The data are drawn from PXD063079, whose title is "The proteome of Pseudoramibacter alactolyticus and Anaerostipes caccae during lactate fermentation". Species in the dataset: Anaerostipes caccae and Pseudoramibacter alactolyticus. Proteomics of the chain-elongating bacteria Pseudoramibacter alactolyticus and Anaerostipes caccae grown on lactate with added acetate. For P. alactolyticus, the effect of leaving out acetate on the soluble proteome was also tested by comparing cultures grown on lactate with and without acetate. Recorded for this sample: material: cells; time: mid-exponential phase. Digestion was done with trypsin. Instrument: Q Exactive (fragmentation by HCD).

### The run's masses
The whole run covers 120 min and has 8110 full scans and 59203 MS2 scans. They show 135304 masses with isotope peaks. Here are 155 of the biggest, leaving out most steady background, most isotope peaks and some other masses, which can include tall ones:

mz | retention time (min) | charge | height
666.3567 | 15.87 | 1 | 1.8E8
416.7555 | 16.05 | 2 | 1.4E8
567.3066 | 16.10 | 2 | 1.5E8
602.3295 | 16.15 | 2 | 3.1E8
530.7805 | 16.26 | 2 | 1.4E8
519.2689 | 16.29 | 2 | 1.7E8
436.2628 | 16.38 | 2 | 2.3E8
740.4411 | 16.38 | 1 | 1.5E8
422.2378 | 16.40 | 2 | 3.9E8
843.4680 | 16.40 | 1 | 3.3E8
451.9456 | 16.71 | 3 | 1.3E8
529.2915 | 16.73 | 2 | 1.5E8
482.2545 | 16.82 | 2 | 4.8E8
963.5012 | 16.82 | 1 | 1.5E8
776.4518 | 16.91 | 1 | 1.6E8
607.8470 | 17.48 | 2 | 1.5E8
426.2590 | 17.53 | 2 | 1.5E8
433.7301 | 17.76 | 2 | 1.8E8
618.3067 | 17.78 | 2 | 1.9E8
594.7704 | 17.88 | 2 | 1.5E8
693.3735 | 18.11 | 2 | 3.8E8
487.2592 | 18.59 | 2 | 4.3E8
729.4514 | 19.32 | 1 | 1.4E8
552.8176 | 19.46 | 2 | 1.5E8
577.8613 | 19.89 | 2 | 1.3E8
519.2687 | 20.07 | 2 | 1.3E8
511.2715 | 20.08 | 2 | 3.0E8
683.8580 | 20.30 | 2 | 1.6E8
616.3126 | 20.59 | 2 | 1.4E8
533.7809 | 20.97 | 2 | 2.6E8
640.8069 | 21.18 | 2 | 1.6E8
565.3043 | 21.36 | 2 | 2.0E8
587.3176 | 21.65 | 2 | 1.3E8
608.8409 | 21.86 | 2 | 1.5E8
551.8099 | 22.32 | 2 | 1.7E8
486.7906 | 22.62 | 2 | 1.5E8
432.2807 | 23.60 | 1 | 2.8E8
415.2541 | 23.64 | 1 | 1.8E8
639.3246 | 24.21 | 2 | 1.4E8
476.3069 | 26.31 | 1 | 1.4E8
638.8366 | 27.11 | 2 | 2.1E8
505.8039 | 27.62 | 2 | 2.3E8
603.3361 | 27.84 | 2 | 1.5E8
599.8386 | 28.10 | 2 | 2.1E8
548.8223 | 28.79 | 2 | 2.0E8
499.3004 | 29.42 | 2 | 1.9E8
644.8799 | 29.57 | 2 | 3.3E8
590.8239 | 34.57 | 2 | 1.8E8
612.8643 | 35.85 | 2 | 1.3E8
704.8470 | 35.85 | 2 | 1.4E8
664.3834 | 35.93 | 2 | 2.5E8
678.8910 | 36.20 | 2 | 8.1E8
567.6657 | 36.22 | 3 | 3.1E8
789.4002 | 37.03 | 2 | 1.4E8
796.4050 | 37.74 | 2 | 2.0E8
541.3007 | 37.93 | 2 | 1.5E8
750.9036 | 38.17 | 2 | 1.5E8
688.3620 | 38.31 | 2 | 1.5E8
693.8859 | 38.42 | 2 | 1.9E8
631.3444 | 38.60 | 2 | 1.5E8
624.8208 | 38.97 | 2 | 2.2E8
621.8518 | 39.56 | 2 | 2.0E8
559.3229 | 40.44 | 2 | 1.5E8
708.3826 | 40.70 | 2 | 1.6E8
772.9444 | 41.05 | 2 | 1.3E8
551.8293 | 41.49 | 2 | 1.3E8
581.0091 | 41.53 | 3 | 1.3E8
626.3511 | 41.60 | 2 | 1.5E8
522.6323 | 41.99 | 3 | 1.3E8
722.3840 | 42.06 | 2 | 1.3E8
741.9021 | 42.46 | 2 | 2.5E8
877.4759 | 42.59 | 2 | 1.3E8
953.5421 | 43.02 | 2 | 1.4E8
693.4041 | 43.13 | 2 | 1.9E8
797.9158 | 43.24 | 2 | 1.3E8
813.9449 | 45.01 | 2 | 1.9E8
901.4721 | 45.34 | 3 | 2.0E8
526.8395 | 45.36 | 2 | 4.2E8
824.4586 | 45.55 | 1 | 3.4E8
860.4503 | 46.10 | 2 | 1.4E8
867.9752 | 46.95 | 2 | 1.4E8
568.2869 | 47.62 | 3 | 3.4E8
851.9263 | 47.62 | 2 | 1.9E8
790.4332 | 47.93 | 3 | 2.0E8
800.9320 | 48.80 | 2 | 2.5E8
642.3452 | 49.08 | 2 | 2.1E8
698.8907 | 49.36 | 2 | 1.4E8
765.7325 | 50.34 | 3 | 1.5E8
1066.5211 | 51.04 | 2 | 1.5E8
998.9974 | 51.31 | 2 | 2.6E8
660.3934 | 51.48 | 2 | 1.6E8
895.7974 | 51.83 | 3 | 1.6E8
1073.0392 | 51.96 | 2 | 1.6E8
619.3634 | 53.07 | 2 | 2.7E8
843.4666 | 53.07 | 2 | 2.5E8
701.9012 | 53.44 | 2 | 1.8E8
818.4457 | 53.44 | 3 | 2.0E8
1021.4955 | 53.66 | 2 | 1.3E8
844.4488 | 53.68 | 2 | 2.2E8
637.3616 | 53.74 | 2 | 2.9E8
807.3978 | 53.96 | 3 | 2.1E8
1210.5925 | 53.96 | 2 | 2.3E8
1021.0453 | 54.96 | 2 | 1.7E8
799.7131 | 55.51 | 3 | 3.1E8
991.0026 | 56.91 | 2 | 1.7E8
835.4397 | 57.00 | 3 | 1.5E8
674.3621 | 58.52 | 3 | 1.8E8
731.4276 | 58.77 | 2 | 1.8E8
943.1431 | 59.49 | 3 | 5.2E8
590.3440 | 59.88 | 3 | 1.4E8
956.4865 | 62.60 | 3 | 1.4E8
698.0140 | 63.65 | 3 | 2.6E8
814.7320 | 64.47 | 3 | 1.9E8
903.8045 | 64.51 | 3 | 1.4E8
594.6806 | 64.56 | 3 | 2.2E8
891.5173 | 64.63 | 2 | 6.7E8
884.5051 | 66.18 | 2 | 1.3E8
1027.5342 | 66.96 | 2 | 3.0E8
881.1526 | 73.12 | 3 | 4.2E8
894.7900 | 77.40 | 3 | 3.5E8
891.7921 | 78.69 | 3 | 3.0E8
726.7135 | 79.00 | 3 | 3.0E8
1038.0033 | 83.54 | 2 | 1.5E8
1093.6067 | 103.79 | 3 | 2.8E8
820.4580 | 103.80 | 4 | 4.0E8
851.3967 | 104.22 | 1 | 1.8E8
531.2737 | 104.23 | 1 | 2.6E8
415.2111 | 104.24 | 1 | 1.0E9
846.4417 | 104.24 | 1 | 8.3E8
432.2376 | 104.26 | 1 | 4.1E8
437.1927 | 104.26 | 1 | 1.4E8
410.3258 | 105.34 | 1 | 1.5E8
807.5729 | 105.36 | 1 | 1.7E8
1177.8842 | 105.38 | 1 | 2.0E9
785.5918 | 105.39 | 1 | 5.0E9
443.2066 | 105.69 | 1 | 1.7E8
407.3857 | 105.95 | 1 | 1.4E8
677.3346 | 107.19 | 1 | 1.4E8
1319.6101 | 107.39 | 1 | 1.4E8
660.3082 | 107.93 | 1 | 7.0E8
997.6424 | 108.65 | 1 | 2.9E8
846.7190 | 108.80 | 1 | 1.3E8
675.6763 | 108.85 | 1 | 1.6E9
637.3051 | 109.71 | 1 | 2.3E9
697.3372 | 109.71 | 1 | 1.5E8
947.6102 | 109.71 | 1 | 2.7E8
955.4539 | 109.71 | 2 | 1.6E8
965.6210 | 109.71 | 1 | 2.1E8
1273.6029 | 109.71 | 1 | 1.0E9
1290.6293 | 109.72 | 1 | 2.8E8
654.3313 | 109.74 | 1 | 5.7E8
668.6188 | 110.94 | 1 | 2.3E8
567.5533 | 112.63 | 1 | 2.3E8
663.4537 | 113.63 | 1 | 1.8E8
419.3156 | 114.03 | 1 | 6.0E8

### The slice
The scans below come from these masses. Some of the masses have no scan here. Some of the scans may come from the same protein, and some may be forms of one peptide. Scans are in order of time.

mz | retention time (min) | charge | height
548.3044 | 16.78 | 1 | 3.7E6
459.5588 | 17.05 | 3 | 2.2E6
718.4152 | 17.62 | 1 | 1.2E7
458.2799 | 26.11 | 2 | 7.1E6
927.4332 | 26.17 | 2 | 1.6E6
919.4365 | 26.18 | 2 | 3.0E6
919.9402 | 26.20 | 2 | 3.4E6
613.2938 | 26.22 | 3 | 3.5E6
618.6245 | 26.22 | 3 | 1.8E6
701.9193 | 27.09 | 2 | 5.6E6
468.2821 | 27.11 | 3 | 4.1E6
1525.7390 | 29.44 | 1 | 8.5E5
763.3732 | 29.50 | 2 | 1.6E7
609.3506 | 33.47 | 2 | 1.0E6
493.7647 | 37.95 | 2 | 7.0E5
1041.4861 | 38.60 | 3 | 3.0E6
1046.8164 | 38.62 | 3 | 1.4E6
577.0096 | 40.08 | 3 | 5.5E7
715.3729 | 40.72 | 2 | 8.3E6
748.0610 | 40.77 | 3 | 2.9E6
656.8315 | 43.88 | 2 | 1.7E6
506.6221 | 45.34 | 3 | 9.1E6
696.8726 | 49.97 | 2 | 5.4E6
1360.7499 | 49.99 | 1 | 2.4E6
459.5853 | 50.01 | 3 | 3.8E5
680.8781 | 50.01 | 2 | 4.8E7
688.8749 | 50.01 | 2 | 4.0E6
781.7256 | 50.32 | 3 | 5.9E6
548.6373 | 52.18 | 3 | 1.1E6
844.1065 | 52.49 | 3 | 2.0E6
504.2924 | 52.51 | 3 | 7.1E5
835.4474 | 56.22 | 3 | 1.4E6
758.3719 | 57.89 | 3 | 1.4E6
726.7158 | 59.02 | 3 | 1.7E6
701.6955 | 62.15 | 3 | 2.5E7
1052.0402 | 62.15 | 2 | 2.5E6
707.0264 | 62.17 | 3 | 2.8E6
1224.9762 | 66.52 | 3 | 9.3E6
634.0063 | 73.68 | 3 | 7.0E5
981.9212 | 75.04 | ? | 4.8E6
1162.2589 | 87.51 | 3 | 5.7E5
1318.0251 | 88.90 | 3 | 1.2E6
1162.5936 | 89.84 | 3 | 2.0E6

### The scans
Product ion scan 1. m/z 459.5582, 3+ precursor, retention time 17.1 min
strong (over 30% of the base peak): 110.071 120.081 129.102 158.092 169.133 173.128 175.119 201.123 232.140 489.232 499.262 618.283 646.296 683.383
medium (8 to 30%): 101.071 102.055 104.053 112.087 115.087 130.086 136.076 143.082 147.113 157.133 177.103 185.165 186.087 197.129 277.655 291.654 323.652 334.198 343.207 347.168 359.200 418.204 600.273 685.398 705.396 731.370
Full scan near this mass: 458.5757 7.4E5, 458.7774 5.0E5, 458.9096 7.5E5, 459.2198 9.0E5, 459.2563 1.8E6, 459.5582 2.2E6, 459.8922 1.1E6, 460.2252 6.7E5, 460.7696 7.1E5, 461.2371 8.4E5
Best hit: VRDQM[Oxidation]IEAADGR
Match confidence: 99%
What each peak is:
101.071	Imm-Q
102.055	Imm-E
104.053	Imm-M
112.087	Imm-R-NH3
115.087	AA-CO internal
120.081	b2-NH3++
143.082	AA internal
158.092	y1-NH3
175.119	y1
177.103	b3-H2O++
232.140	y2
323.652	b5++
343.207	a3
347.168	y3
418.204	y4
499.262	b4
600.273	y6-H2O
618.283	y6
646.296	b5
731.370	y7

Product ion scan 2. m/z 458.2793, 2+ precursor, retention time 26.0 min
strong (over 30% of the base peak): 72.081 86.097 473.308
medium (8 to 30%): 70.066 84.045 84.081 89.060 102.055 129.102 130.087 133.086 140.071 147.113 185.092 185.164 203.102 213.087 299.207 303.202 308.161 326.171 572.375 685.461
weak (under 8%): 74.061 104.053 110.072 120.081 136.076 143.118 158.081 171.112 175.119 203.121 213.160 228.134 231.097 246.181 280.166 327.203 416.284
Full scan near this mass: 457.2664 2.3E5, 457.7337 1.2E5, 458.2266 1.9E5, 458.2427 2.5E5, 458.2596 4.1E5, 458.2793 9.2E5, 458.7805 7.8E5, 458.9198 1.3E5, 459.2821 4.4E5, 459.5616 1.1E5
Best hit: ETLAAALVK
Match confidence: 80%
What each peak is:
72.081	Imm-V
74.061	Imm-T
84.045	Imm-E-H2O
84.081	Imm-K-NH3
86.097	Imm-L/I
102.055	a1
129.102	y1-H2O
130.087	y1-NH3
147.113	y1
185.164	LV-CO internal
203.102	a2
213.087	b2-H2O
213.160	LV internal
231.097	b2
246.181	y2
326.171	b3-H2O
327.203	LAAA internal
572.375	y6
685.461	y7

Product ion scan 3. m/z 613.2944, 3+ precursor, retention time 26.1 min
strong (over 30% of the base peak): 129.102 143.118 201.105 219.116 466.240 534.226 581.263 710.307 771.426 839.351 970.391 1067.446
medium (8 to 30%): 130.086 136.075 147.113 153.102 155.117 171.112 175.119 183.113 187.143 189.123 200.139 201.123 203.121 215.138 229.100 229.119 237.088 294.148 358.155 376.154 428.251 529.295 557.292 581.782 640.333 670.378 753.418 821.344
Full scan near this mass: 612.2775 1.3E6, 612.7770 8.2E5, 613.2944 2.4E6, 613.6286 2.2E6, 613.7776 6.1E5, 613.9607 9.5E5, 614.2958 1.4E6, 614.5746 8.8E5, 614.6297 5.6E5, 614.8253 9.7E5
Best hit: AKDIELTPMEEDYQR
Match confidence: 99%
What each peak is:
136.075	Imm-Y
175.119	y1
183.113	b2-NH3
187.143	LT-CO internal
200.139	b2
201.105	PM-CO internal
201.123	DI-CO internal
215.138	LT internal
229.100	PM internal
229.119	DI internal
428.251	b4
466.240	y3
529.295	a5
534.226	y8++
557.292	b5
581.263	y4
670.378	b6
710.307	y5
753.418	b7-H2O
771.426	b7
821.344	y6-H2O
839.351	y6
970.391	y7
1067.446	y8

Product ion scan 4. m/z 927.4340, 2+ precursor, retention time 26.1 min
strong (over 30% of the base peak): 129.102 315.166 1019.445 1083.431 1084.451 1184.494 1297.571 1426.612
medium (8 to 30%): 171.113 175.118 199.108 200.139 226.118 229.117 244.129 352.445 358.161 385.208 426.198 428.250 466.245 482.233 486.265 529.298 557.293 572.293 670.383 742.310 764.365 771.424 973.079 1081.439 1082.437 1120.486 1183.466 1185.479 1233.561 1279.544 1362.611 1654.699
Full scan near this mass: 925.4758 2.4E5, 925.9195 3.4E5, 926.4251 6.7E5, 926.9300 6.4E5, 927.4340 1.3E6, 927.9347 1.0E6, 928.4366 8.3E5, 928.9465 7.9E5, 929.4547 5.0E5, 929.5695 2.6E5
Compared with scan 3, the neutral mass is about 15.99 Da heavier. Recurring here: scan 3's b2, b4, b5, b6, b7, y1 and y3. Shifted by that mass: that scan's y8 to 1083.431.
Best hit: AKDIELTPM[Oxidation]EEDYQR
Match confidence: 99%
What each peak is:
171.113	TP-CO internal
175.118	y1
199.108	TP internal
200.139	b2
229.117	DI internal
244.129	KD internal
315.166	b3
358.161	DIE internal
428.250	b4
466.245	y3
529.298	a5
557.293	b5
670.383	b6
771.424	b7
1019.445	y8-CH4SO
1083.431	y8
1120.486	y9-CH4SO
1184.494	y9
1297.571	y10
1362.611	y11-CH4SO
1426.612	y11

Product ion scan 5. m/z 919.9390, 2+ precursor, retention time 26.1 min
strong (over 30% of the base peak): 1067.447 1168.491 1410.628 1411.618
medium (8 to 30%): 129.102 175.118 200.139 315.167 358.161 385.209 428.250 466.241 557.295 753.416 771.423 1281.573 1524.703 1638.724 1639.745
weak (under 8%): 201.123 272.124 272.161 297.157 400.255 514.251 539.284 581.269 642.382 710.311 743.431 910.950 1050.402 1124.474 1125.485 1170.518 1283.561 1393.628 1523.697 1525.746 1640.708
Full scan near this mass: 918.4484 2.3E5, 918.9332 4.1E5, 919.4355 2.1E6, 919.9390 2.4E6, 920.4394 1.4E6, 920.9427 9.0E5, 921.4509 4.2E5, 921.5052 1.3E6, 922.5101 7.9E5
Best hit: AKDIELTPMEEDYQR as its M+1 isotope
Match confidence: 99%
What each peak is:
175.118	y1
200.139	b2
297.157	b3-H2O
315.167	b3
358.161	DIE internal
400.255	a4
428.250	b4
466.241	y3
539.284	b5-H2O
557.295	b5
581.269	y4
710.311	y5
743.431	a7
753.416	b7-H2O
771.423	b7
1067.447	y8
1168.491	y9
1281.573	y10
1410.628	y11
1523.697	y12
1524.703	y12 isotope
1638.724	y13

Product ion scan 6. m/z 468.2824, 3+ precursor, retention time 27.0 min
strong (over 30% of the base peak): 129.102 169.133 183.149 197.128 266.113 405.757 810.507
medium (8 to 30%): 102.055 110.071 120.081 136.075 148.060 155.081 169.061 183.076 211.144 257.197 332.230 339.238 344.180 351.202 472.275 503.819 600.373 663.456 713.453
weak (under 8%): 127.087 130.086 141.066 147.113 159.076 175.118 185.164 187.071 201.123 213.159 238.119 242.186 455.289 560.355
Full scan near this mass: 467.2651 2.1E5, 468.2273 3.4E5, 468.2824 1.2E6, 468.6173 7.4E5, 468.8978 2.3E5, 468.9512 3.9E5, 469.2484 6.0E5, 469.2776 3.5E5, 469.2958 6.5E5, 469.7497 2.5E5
Best hit: EGPLPVPLKKPVE
Match confidence: 99%
What each peak is:
102.055	a1
127.087	GP-CO internal
148.060	y1
155.081	GP internal
159.076	a2
169.061	b2-H2O
169.133	PV-CO internal
183.149	PL-CO internal
187.071	b2
197.128	PV internal
211.144	PL internal
242.186	LK internal
257.197	KK internal
266.113	b3-H2O
339.238	PLK internal
344.180	y3
405.757	y7++
455.289	y8++
472.275	y4
503.819	y9++
560.355	y10++
600.373	y5
663.456	PVPLKK internal
713.453	y6
810.507	y7

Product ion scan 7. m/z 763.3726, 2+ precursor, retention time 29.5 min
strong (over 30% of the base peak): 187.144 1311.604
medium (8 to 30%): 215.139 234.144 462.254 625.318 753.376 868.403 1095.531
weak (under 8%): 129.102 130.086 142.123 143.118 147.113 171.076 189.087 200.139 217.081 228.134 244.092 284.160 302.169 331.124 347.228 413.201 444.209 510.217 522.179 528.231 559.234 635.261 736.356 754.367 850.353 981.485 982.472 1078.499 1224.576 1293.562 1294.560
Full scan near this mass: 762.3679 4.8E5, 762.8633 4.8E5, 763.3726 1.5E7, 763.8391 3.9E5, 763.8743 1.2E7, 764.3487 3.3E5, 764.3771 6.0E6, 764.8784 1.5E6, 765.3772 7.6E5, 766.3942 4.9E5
Best hit: TISENLDQYDLSK
Match confidence: 99%
What each peak is:
129.102	y1-H2O
130.086	y1-NH3
147.113	y1
187.144	a2
189.087	SE-CO internal
200.139	NL-CO internal
215.139	b2
217.081	SE internal
228.134	NL internal
234.144	y2
244.092	EN internal
284.160	b3-H2O
302.169	b3
331.124	SEN internal
347.228	y3
413.201	b4-H2O
444.209	ISEN internal
462.254	y4
522.179	DQYD internal
528.231	b5-NH3
625.318	y5
736.356	y6-NH3
753.376	y6
754.367	precursor-H2O++
868.403	y7
981.485	y8
1078.499	y9-NH3
1095.531	y9
1224.576	y10
1311.604	y11

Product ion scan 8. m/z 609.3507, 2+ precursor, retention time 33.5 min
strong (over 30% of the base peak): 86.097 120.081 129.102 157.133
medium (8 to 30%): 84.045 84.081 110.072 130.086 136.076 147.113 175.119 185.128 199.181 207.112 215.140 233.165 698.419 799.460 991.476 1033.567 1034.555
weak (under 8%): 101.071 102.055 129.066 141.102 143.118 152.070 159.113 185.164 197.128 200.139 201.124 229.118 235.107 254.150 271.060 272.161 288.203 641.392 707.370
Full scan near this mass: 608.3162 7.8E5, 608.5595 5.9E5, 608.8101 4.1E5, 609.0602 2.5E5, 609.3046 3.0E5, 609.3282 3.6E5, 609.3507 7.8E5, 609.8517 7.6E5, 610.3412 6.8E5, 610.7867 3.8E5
Best hit: AISFTGPQVGIK
Match confidence: 99%
What each peak is:
84.045	Imm-Q-NH3
84.081	Imm-K-NH3
86.097	Imm-L/I
101.071	Imm-Q
120.081	Imm-F
129.102	y1-H2O
130.086	y1-NH3
147.113	y1
157.133	a2
185.128	b2
201.124	IS internal
207.112	SF-CO internal
235.107	SF internal
254.150	b3-H2O
272.161	b3
641.392	y6
698.419	y7
799.460	y8
1033.567	y10

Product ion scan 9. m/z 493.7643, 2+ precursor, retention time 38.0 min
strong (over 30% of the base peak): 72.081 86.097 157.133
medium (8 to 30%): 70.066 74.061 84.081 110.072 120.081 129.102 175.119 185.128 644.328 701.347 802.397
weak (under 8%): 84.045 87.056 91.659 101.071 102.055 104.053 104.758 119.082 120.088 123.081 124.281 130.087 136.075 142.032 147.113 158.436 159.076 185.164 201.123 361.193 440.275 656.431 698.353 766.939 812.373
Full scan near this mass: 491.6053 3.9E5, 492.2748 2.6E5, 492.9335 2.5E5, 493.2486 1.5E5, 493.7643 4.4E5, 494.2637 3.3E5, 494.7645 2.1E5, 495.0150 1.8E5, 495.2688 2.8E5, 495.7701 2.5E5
Best hit: ALTGPWWR
Match confidence: 80%
What each peak is:
70.066	Imm-P
74.061	Imm-T
86.097	Imm-L/I
157.133	a2
159.076	TG internal
175.119	y1
185.128	b2
361.193	y2
644.328	y4
701.347	y5
802.397	y6

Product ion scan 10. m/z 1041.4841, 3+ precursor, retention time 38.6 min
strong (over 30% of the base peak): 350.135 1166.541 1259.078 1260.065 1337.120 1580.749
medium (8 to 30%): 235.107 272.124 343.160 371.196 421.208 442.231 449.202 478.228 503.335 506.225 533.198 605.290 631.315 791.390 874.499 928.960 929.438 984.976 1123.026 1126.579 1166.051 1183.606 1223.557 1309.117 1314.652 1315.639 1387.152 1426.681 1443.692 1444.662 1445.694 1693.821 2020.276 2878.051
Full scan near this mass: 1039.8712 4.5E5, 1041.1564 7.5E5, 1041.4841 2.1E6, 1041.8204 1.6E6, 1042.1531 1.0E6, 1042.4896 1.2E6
Best hit: YADVGVADSC[Carbamidomethyl]VQYIHEMGHDEELSIKR as its M+1 isotope
Match confidence: 99%
What each peak is:
235.107	b2
272.124	DVG internal
343.160	ADVG internal
350.135	b3
421.208	a4
449.202	b4
478.228	a5
503.335	y4
506.225	b5
605.290	b6
874.499	y7
928.960	y15++
1126.579	y9
1166.051	y19++
1183.606	y10
1223.557	y20++
1259.078	y21++
1314.652	y11
1337.120	y23++
1426.681	y12-NH3
1443.692	y12
1580.749	y13
1693.821	y14

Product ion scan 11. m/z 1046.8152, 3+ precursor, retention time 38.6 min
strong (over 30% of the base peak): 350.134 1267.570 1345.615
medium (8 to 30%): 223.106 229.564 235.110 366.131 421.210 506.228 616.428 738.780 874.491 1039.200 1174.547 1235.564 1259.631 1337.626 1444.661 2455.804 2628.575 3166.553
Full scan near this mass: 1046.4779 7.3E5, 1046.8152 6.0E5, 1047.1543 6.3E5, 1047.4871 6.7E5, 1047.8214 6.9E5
Best hit: YADVGVADSC[Carbamidomethyl]VQ[Deamidated]YIHEM[Oxidation]GHDEELSIKR
Match confidence: 60%
Competing matches: YADVGVADSC[Carbamidomethyl]VQ[Deamidated]YIHEMGH[Oxidation]DEELSIKR, 10%; YADVGVADSC[Carbamidomethyl]VQ[Deamidated]YIH[Oxidation]EMGHDEELSIKR, 10%
What each peak is (top candidate):
235.110	b2
350.134	b3
506.228	b5
874.491	y7
1174.547	y19++
1235.564	y21-CH4SO++
1267.570	y21++
1345.615	y23++

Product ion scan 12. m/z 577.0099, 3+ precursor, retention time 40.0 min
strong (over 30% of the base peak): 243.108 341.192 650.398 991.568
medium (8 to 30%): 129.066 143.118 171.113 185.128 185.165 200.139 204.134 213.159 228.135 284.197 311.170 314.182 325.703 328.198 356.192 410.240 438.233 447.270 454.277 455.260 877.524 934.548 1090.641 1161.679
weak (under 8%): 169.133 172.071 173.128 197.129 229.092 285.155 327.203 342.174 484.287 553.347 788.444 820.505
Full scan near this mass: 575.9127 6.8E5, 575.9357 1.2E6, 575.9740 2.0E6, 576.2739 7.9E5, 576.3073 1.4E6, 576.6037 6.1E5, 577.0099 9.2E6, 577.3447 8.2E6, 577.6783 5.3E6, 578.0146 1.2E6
Best hit: no peptide assigned

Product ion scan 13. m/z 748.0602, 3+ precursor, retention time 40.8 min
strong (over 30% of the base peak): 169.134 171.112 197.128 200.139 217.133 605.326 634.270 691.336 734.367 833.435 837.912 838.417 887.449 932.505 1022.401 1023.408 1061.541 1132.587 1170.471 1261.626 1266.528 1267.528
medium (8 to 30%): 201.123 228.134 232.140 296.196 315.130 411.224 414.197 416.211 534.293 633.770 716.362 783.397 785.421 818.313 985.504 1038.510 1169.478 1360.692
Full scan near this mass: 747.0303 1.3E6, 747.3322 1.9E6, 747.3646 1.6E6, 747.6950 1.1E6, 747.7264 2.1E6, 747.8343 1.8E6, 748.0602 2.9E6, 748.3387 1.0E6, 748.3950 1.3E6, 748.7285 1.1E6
Best hit: IGTPVVN[Deamidated]GAAVEAEVVEAGKSDK as its M+1 isotope
Match confidence: 90%
What each peak is:
171.112	b2
296.196	PVV internal
315.130	N[Deamidated]GAA internal
411.224	PVVN[Deamidated] internal
534.293	y5
605.326	y6
716.362	y14++
734.367	y7
833.435	y8
837.912	y17++
838.417	y17++ isotope
887.449	y18++
932.505	y9
985.504	y20++
1061.541	y10
1132.587	y11
1261.626	y12
1360.692	y13

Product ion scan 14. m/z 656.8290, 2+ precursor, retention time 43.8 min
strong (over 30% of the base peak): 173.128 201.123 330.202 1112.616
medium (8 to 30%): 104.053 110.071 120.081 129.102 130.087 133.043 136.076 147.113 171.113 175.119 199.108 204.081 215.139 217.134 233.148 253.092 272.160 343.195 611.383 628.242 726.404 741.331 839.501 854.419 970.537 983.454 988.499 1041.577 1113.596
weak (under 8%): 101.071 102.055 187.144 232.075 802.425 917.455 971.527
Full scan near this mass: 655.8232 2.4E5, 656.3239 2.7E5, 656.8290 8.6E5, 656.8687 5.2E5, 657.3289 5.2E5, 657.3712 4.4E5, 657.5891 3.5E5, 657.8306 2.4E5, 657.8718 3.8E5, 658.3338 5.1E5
Best hit: HDGNFGLIEPTL
Match confidence: 99%
What each peak is:
102.055	Imm-E
110.071	Imm-H
120.081	Imm-F
215.139	y2-H2O
233.148	y2
253.092	b2
330.202	y3
628.242	b6
741.331	b7
854.419	b8
983.454	b9

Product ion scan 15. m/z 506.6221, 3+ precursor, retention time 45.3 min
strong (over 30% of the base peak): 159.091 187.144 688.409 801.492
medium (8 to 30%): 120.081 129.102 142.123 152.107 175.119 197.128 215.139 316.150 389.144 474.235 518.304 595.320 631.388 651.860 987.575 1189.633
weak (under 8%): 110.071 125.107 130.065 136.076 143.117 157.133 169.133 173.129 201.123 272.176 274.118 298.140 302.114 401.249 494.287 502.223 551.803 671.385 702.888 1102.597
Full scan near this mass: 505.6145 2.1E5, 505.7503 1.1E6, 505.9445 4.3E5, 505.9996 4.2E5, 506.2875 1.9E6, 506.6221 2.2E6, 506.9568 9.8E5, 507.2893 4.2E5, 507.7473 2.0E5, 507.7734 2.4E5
Best hit: LTLSDWIGISQKR as its M+1 isotope
Match confidence: 99%
What each peak is:
159.091	Imm-W
173.129	LS-CO internal
175.119	y1
187.144	a2
197.128	b2-H2O
201.123	LS internal
215.139	b2
274.118	DW-CO internal
298.140	LSD-H2O internal
302.114	DW internal
316.150	LSD internal
389.144	SDW internal
401.249	y7++
494.287	y8++
518.304	y4
551.803	y9++
595.320	y10++
631.388	y5
651.860	y11++
671.385	y6-NH3
688.409	y6
801.492	y7
987.575	y8
1102.597	y9
1189.633	y10

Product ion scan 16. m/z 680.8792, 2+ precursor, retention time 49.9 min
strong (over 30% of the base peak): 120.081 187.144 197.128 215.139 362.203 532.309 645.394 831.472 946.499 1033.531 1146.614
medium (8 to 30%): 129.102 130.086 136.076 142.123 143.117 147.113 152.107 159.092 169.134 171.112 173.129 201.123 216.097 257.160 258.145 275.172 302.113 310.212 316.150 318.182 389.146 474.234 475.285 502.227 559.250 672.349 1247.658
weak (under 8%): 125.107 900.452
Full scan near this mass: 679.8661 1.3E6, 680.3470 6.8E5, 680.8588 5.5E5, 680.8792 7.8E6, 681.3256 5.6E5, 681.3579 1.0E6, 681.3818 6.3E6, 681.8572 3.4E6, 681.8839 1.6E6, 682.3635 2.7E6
Best hit: LTLSDWIGISQK
Match confidence: 99%
What each peak is:
129.102	y1-H2O
130.086	y1-NH3
143.117	IG-CO internal
147.113	y1
159.092	Imm-W
171.112	IG internal
173.129	LS-CO internal
187.144	a2
197.128	b2-H2O
201.123	LS internal
215.139	b2
216.097	SQ internal
257.160	y2-H2O
258.145	y2-NH3
275.172	y2
302.113	DW internal
310.212	b3-H2O
316.150	LSD internal
362.203	y3
389.146	SDW internal
475.285	y4
502.227	LSDW internal
532.309	y5
645.394	y6
831.472	y7
946.499	y8
1033.531	y9
1146.614	y10
1247.658	y11

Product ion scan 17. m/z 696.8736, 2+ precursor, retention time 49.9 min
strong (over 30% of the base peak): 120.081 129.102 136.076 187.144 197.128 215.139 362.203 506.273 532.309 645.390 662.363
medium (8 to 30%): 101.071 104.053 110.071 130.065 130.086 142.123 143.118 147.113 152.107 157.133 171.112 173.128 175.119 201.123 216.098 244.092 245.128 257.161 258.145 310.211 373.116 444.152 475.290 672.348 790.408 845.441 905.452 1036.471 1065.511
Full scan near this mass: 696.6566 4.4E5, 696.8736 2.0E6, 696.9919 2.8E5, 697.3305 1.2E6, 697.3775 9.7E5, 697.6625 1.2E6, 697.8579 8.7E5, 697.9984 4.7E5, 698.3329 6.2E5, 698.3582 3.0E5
Compared with scan 16, the neutral mass is about 31.99 Da heavier. Recurring here: scan 16's b2, y1, y3, y4, y5 and y6. Shifted by that mass: scan 16's y9 to 1065.511.
Best hit: LTLSDW[Dioxidation]IGISQK
Match confidence: 85%
What each peak is:
101.071	Imm-Q
129.102	y1-H2O
130.086	y1-NH3
143.118	IG-CO internal
147.113	y1
171.112	IG internal
173.128	LS-CO internal
187.144	a2
197.128	b2-H2O
201.123	LS internal
215.139	b2
216.098	SQ internal
257.161	y2-H2O
258.145	y2-NH3
310.211	b3-H2O
362.203	y3
475.290	y4
532.309	y5
645.390	y6
1065.511	y9

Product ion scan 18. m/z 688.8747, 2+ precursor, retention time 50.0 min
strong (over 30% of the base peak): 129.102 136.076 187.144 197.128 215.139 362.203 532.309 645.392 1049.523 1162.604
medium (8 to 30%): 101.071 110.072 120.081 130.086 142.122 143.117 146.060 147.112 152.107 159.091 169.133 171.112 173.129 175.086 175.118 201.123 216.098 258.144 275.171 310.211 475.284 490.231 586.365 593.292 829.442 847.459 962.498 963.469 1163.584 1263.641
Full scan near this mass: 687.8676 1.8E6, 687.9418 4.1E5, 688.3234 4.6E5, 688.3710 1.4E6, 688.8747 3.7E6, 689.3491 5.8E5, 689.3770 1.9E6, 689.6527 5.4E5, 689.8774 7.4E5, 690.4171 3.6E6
Compared with scan 16, this peptide measures about 15.99 Da heavier. The peaks in common include scan 16's b2, y1, y2, y3, y4, y5 and y6. Shifted by that mass: that scan's y7 to 847.459, y8 to 962.498, y9 to 1049.523, y10 to 1162.604.
Best hit: LTLSDW[Oxidation]IGISQK
Match confidence: 90%
What each peak is:
101.071	Imm-Q
129.102	y1-H2O
130.086	y1-NH3
143.117	IG-CO internal
147.112	y1
159.091	Imm-W
171.112	IG internal
173.129	LS-CO internal
187.144	a2
197.128	b2-H2O
201.123	LS internal
215.139	b2
216.098	SQ internal
258.144	y2-NH3
275.171	y2
310.211	b3-H2O
362.203	y3
475.284	y4
532.309	y5
645.392	y6
847.459	y7
962.498	y8
1049.523	y9
1162.604	y10

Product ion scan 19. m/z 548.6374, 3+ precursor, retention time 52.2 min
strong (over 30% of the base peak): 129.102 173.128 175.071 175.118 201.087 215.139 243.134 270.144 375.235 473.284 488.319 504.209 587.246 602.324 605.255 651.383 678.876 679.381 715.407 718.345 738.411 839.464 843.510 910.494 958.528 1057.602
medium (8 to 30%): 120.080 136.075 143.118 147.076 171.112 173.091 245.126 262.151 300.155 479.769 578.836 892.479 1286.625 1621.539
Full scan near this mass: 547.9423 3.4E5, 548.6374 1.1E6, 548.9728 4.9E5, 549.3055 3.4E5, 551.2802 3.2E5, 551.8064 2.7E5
Best hit: SSIEAVVDKLEGQLR
Match confidence: 99%
What each peak is:
147.076	a2
175.071	b2
175.118	y1
270.144	b3-H2O
300.155	EAV internal
473.284	y4
479.769	y8++
578.836	y10++
602.324	y5
678.876	y12++
679.381	y12++ isotope
715.407	y6
843.510	y7
958.528	y8
1057.602	y9

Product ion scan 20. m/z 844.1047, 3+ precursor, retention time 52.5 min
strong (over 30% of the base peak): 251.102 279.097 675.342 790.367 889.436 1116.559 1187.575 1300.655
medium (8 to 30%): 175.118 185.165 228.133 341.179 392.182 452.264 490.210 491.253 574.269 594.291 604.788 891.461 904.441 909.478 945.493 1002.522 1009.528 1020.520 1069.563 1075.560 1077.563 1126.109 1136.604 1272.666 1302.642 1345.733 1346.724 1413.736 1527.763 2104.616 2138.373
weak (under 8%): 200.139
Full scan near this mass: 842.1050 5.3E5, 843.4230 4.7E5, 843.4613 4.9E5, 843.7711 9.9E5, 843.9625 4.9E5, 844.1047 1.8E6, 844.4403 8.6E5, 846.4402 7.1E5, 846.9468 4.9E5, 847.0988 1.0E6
Best hit: DYIVQERPDAIINIVDGSNLER as its M+1 isotope
Match confidence: 99%
What each peak is:
175.118	y1
200.139	VQ-CO internal
228.133	VQ internal
251.102	a2
279.097	b2
392.182	b3
491.253	b4
594.291	b10++
675.342	y6
790.367	y7
889.436	y8
904.441	b7
1002.522	y9
1069.563	y19++
1116.559	y10
1126.109	y20++
1187.575	b10
1300.655	b11
1413.736	b12
1527.763	b13

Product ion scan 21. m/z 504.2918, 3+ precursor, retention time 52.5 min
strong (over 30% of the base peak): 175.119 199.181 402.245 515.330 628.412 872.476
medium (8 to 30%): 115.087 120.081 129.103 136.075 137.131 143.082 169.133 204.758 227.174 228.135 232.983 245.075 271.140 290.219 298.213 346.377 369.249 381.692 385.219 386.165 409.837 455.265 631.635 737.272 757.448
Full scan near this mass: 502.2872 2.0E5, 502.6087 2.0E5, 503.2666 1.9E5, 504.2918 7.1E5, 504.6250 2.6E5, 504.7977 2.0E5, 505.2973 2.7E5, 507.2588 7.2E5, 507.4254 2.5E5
Best hit: LIAAQAADELLNIR
Match confidence: 99%
What each peak is:
115.087	AA-CO internal
143.082	AA internal
175.119	y1
199.181	a2
227.174	b2
228.135	LN internal
245.075	DE internal
271.140	AAQ internal
298.213	b3
369.249	b4
385.219	y3-NH3
386.165	QAAD internal
402.245	y3
515.330	y4
628.412	y5
757.448	y6
872.476	y7

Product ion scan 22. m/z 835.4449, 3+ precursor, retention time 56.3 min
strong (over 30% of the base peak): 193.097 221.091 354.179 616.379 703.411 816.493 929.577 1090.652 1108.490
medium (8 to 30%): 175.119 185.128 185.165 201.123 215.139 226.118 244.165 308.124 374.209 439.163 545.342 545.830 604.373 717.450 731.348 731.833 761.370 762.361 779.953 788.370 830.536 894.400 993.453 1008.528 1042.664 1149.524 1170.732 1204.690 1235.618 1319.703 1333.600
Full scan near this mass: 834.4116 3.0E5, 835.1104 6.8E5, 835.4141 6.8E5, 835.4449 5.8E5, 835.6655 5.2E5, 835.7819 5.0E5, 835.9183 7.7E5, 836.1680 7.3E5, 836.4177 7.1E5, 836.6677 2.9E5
Best hit: unidentified

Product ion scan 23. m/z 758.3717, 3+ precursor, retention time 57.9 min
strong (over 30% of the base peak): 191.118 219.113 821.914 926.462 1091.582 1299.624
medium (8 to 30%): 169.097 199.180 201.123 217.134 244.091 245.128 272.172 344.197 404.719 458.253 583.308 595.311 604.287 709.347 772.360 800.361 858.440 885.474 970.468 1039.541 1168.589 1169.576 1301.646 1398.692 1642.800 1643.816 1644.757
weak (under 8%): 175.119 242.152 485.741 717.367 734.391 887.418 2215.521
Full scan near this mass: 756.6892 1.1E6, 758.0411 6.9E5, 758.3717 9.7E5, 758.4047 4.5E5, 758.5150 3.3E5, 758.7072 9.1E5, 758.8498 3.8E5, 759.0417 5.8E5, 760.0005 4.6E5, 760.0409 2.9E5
Best hit: AFAGDPAPFVMELPAYHWPR as its M+1 isotope
Match confidence: 99%
What each peak is:
169.097	PA internal
175.119	y1
191.118	a2
217.134	PF-CO internal
219.113	b2
244.091	AGD internal
245.128	PF internal
272.172	y2
344.197	PFV internal
458.253	y3
595.311	y4
717.367	PFVMEL internal
821.914	y13++
926.462	y7
1039.541	y8
1168.589	y9
1299.624	y10
1398.692	y11
1642.800	y13
1643.816	y13 isotope

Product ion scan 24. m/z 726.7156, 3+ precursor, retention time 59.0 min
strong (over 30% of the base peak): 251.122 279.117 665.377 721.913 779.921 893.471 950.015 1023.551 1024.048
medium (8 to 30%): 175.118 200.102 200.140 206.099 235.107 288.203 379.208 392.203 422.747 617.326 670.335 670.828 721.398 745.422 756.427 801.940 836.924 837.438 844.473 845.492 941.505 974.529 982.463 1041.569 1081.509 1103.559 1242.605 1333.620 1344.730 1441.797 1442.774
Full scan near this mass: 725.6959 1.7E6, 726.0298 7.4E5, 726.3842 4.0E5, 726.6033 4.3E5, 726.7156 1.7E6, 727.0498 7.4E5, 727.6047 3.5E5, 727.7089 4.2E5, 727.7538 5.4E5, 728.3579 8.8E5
Best hit: MFILDEIRDAEVKAEEIR as its M+1 isotope
Match confidence: 99%
What each peak is:
175.118	y1
200.140	KA internal
251.122	a2
279.117	b2
288.203	y2
392.203	b3
422.747	y7++
617.326	y5
745.422	y6
836.924	y14++
844.473	y7
893.471	y15++
941.505	y16-NH3++
950.015	y16++
1023.551	y17++
1024.048	y17++ isotope
1333.620	b11

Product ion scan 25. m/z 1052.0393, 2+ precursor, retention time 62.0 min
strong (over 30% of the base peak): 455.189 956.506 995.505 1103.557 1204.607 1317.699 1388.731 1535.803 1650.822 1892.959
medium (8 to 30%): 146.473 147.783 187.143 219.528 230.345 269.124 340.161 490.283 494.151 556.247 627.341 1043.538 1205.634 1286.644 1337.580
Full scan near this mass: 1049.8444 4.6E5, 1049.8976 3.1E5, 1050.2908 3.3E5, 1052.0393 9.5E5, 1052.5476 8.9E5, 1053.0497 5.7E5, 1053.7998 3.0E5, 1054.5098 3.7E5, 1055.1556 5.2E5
Best hit: IPGNADFALTFSELHALMR
Match confidence: 99%
What each peak is:
269.124	PGN internal
340.161	PGNA internal
455.189	PGNAD internal
490.283	y4
627.341	y5
956.506	y8
995.505	y18++
1043.538	precursor-NH3++
1103.557	y9
1204.607	y10
1317.699	y11
1388.731	y12
1535.803	y13
1650.822	y14
1892.959	y17

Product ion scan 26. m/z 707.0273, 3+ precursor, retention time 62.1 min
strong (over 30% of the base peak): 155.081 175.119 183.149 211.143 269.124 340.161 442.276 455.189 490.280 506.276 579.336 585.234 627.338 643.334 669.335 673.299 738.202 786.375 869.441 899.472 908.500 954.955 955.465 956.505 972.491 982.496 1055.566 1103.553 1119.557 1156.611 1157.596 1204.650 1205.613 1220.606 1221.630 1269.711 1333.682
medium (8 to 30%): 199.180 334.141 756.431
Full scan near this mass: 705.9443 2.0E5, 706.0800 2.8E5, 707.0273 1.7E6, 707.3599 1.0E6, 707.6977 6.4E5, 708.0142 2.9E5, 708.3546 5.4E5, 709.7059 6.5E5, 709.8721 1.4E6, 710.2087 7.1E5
Relative to scan 25, this peptide measures about 16.00 Da heavier. Shifted by that mass: that scan's y4 to 506.276, y5 to 643.334, y8 to 972.491, y9 to 1119.557, y10 to 1220.606.
Best hit: IPGNADFALTFSELHALM[Oxidation]R
Match confidence: 99%
What each peak is:
155.081	PG internal
175.119	y1
183.149	a2
211.143	b2
269.124	PGN internal
334.141	ADF internal
340.161	PGNA internal
442.276	y4-CH4SO
455.189	PGNAD internal
506.276	y4
579.336	y5-CH4SO
643.334	y5
669.335	y18+++
786.375	b8
869.441	y15++
955.465	y8-NH3
972.491	y8
982.496	b10-H2O
1055.566	y9-CH4SO
1119.557	y9
1156.611	y10-CH4SO
1220.606	y10
1333.682	y11

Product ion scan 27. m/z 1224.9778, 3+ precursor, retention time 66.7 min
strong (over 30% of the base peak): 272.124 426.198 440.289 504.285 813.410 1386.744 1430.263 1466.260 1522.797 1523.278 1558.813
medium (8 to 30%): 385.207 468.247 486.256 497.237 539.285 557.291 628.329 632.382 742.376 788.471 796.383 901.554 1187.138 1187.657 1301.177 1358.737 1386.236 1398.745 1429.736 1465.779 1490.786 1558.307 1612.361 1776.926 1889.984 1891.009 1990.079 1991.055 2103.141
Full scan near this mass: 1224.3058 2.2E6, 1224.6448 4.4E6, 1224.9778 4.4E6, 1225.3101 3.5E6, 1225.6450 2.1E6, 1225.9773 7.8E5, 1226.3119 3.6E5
Best hit: none found

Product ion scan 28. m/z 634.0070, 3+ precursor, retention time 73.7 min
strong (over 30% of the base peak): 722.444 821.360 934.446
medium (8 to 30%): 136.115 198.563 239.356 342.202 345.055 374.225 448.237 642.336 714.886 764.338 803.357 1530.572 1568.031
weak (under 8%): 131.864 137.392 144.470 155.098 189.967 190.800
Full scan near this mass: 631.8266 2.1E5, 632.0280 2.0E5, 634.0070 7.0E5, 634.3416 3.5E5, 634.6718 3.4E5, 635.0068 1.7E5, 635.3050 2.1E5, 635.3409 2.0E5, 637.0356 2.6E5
Best hit: APVDLLILMLGSNDC[Carbamidomethyl]IR
Match confidence: 90%
What each peak is:
342.202	DLL internal
448.237	y3
722.444	b7
764.338	y6
803.357	y7-H2O
821.360	y7
934.446	y8

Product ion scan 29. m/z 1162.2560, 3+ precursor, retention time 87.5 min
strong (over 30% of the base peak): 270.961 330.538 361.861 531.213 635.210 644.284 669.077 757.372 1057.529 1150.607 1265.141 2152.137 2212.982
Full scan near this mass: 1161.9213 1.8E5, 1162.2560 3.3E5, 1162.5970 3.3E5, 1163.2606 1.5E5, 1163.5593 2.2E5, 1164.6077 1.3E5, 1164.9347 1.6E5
Best hit: DADTGALLAEIDFPITDAGVQTIVHTLTDDSLR as its M+1 isotope
Match confidence: 60%
What each peak is:
531.213	b6
644.284	b7
757.372	b8
1057.529	y9
2152.137	y20

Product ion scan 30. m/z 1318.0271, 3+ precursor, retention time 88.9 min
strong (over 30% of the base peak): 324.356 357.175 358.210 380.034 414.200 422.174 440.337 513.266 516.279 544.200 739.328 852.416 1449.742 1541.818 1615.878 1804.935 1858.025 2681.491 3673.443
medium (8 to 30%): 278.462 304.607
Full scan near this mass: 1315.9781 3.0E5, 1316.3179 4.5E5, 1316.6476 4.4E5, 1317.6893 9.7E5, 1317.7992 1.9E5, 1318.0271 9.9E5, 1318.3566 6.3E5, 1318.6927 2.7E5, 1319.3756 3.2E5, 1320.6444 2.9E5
Best hit: unassigned

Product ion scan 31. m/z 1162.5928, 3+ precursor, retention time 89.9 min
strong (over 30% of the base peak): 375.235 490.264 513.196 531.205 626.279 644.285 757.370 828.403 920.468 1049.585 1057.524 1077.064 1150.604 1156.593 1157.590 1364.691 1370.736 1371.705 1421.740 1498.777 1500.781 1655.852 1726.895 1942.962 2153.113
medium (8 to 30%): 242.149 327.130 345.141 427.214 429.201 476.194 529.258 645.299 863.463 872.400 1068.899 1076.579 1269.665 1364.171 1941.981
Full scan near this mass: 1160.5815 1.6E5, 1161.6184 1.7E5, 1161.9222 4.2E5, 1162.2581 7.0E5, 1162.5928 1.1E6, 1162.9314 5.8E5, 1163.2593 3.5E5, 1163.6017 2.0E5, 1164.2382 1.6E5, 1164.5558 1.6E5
Best hit: DADTGALLAEIDFPITDAGVQ[Deamidated]TIVHTLTDDSLR as its M+1 isotope
Match confidence: 65%
Competing matches: DADTGALLAEIDFPITDAGVQTIVHTLTDDSLR as its M+2 isotope, 25%
What each peak is (top candidate):
242.149	GAL internal
345.141	ADTG internal
375.235	y3
490.264	y4
513.196	b6-H2O
529.258	y9++
531.205	b6
626.279	b7-H2O
644.285	b7
757.370	b8
828.403	b9
920.468	y8
1057.524	y9
1077.064	y20++
1150.604	y21++
1156.593	y10
1157.590	y10 isotope
1269.665	y11
1364.691	y25++
1370.736	y12
1655.852	y15
1726.895	y16
1942.962	y18
2153.113	y20

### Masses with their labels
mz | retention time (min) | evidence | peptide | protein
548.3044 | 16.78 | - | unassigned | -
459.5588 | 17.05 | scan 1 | VRDQM[Oxidation]IEAADGR | 4Fe-4S binding domain protein (E6MIJ6)
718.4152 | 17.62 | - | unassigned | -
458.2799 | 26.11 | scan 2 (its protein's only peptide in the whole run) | ETLAAALVK (uncertain) | THUMP domain-containing protein (E6MH42), if the peptide is right (rests on one peptide)
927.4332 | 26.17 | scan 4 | AKDIELTPM[Oxidation]EEDYQR | 4Fe-4S binding domain protein (E6MIJ6)
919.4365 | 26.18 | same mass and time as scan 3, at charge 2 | AKDIELTPMEEDYQR | 4Fe-4S binding domain protein (E6MIJ6)
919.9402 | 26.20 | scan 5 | AKDIELTPMEEDYQR as its M+1 isotope | 4Fe-4S binding domain protein (E6MIJ6)
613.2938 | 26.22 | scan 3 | AKDIELTPMEEDYQR | 4Fe-4S binding domain protein (E6MIJ6)
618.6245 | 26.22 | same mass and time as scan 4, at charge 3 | AKDIELTPM[Oxidation]EEDYQR | 4Fe-4S binding domain protein (E6MIJ6)
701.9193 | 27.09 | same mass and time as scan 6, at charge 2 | EGPLPVPLKKPVE | 4Fe-4S binding domain protein (E6MIJ6)
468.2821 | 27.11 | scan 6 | EGPLPVPLKKPVE | 4Fe-4S binding domain protein (E6MIJ6)
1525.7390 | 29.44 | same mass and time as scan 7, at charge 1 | TISENLDQYDLSK | 4Fe-4S binding domain protein (E6MIJ6)
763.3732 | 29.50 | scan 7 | TISENLDQYDLSK | 4Fe-4S binding domain protein (E6MIJ6)
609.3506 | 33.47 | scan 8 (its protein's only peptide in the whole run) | AISFTGPQVGIK | Aspartokinase (E6MK31) (rests on one peptide)
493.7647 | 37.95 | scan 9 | ALTGPWWR (uncertain) | SGNH hydrolase-type esterase domain-containing protein (E6MHC1), if the peptide is right
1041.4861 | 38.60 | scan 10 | YADVGVADSC[Carbamidomethyl]VQYIHEMGHDEELSIKR as its M+1 isotope | 4Fe-4S binding domain protein (E6MIJ6)
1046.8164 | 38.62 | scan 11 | YADVGVADSC[Carbamidomethyl]VQ[Deamidated]YIHEM[Oxidation]GHDEELSIKR (uncertain) | 4Fe-4S binding domain protein (E6MIJ6), if the peptide is right
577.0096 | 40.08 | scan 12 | unassigned | -
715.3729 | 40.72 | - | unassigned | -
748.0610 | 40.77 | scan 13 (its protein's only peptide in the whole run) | IGTPVVN[Deamidated]GAAVEAEVVEAGKSDK as its M+1 isotope | rplU (rests on one peptide)
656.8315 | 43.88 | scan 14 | HDGNFGLIEPTL | raiA
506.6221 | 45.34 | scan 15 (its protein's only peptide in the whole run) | LTLSDWIGISQKR as its M+1 isotope | Carbon starvation protein CstA (E6MDS3) (rests on one peptide)
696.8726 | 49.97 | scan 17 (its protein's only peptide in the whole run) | LTLSDW[Dioxidation]IGISQK | Carbon starvation protein CstA (E6MDS3) (rests on one peptide)
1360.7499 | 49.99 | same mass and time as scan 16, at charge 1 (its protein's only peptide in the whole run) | LTLSDWIGISQK | Carbon starvation protein CstA (E6MDS3) (rests on one peptide)
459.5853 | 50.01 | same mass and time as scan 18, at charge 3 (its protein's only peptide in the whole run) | LTLSDW[Oxidation]IGISQK | Carbon starvation protein CstA (E6MDS3) (rests on one peptide)
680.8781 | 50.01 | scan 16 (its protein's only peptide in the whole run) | LTLSDWIGISQK | Carbon starvation protein CstA (E6MDS3) (rests on one peptide)
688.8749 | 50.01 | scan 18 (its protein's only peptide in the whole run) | LTLSDW[Oxidation]IGISQK | Carbon starvation protein CstA (E6MDS3) (rests on one peptide)
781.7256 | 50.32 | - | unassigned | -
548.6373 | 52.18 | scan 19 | SSIEAVVDKLEGQLR | raiA
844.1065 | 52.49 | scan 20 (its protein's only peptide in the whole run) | DYIVQERPDAIINIVDGSNLER as its M+1 isotope | feoB (rests on one peptide)
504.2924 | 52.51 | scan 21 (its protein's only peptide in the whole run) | LIAAQAADELLNIR | Cyclic-di-AMP phosphodiesterase (E6MIK6) (rests on one peptide)
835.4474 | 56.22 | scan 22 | unassigned | -
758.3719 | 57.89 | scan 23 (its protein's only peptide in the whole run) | AFAGDPAPFVMELPAYHWPR as its M+1 isotope | feoB (rests on one peptide)
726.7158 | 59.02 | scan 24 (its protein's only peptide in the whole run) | MFILDEIRDAEVKAEEIR as its M+1 isotope | ATP synthase archaeal, H subunit (E6MFQ8) (rests on one peptide)
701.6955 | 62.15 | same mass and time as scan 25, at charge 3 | IPGNADFALTFSELHALMR | 4Fe-4S binding domain protein (E6MIJ6)
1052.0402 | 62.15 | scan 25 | IPGNADFALTFSELHALMR | 4Fe-4S binding domain protein (E6MIJ6)
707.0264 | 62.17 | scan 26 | IPGNADFALTFSELHALM[Oxidation]R | 4Fe-4S binding domain protein (E6MIJ6)
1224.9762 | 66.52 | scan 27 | unassigned | -
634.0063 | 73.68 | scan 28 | APVDLLILMLGSNDC[Carbamidomethyl]IR | SGNH hydrolase-type esterase domain-containing protein (E6MHC1)
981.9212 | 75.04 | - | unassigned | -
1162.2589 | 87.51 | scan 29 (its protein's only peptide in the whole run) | DADTGALLAEIDFPITDAGVQTIVHTLTDDSLR as its M+1 isotope (uncertain) | N-acetyltransferase domain-containing protein (E6MJF2), if the peptide is right (rests on one peptide)
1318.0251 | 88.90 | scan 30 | unassigned | -
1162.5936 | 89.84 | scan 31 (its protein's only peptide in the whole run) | DADTGALLAEIDFPITDAGVQ[Deamidated]TIVHTLTDDSLR as its M+1 isotope (uncertain) | N-acetyltransferase domain-containing protein (E6MJF2) (rests on one peptide)

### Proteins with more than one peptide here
- Scans 1, 3, 4, 5, 6, 7, 10, 25 and 26: 6 peptides of 4Fe-4S binding domain protein (HMP0721_1831, E6MIJ6). These scans cover residues 335-368, 376-402, 451-475 and 481-493 of its 493 residues. Scan 11 may belong here too.
- Scans 14 and 19: 2 peptides of Ribosome hibernation promoting factor (raiA, E6MGH6). These scans cover residues 79-93 and 174-185 of its 185 residues.
- Scans 15, 16, 17 and 18: 2 peptides of Carbon starvation protein CstA (HMP0721_0156, E6MDS3). These scans cover residues 353-365 of its 497 residues.
- Scans 20 and 23: 2 peptides of Ferrous iron transport protein B (feoB, E6MGV1). These scans cover residues 73-94 and 479-498 of its 717 residues.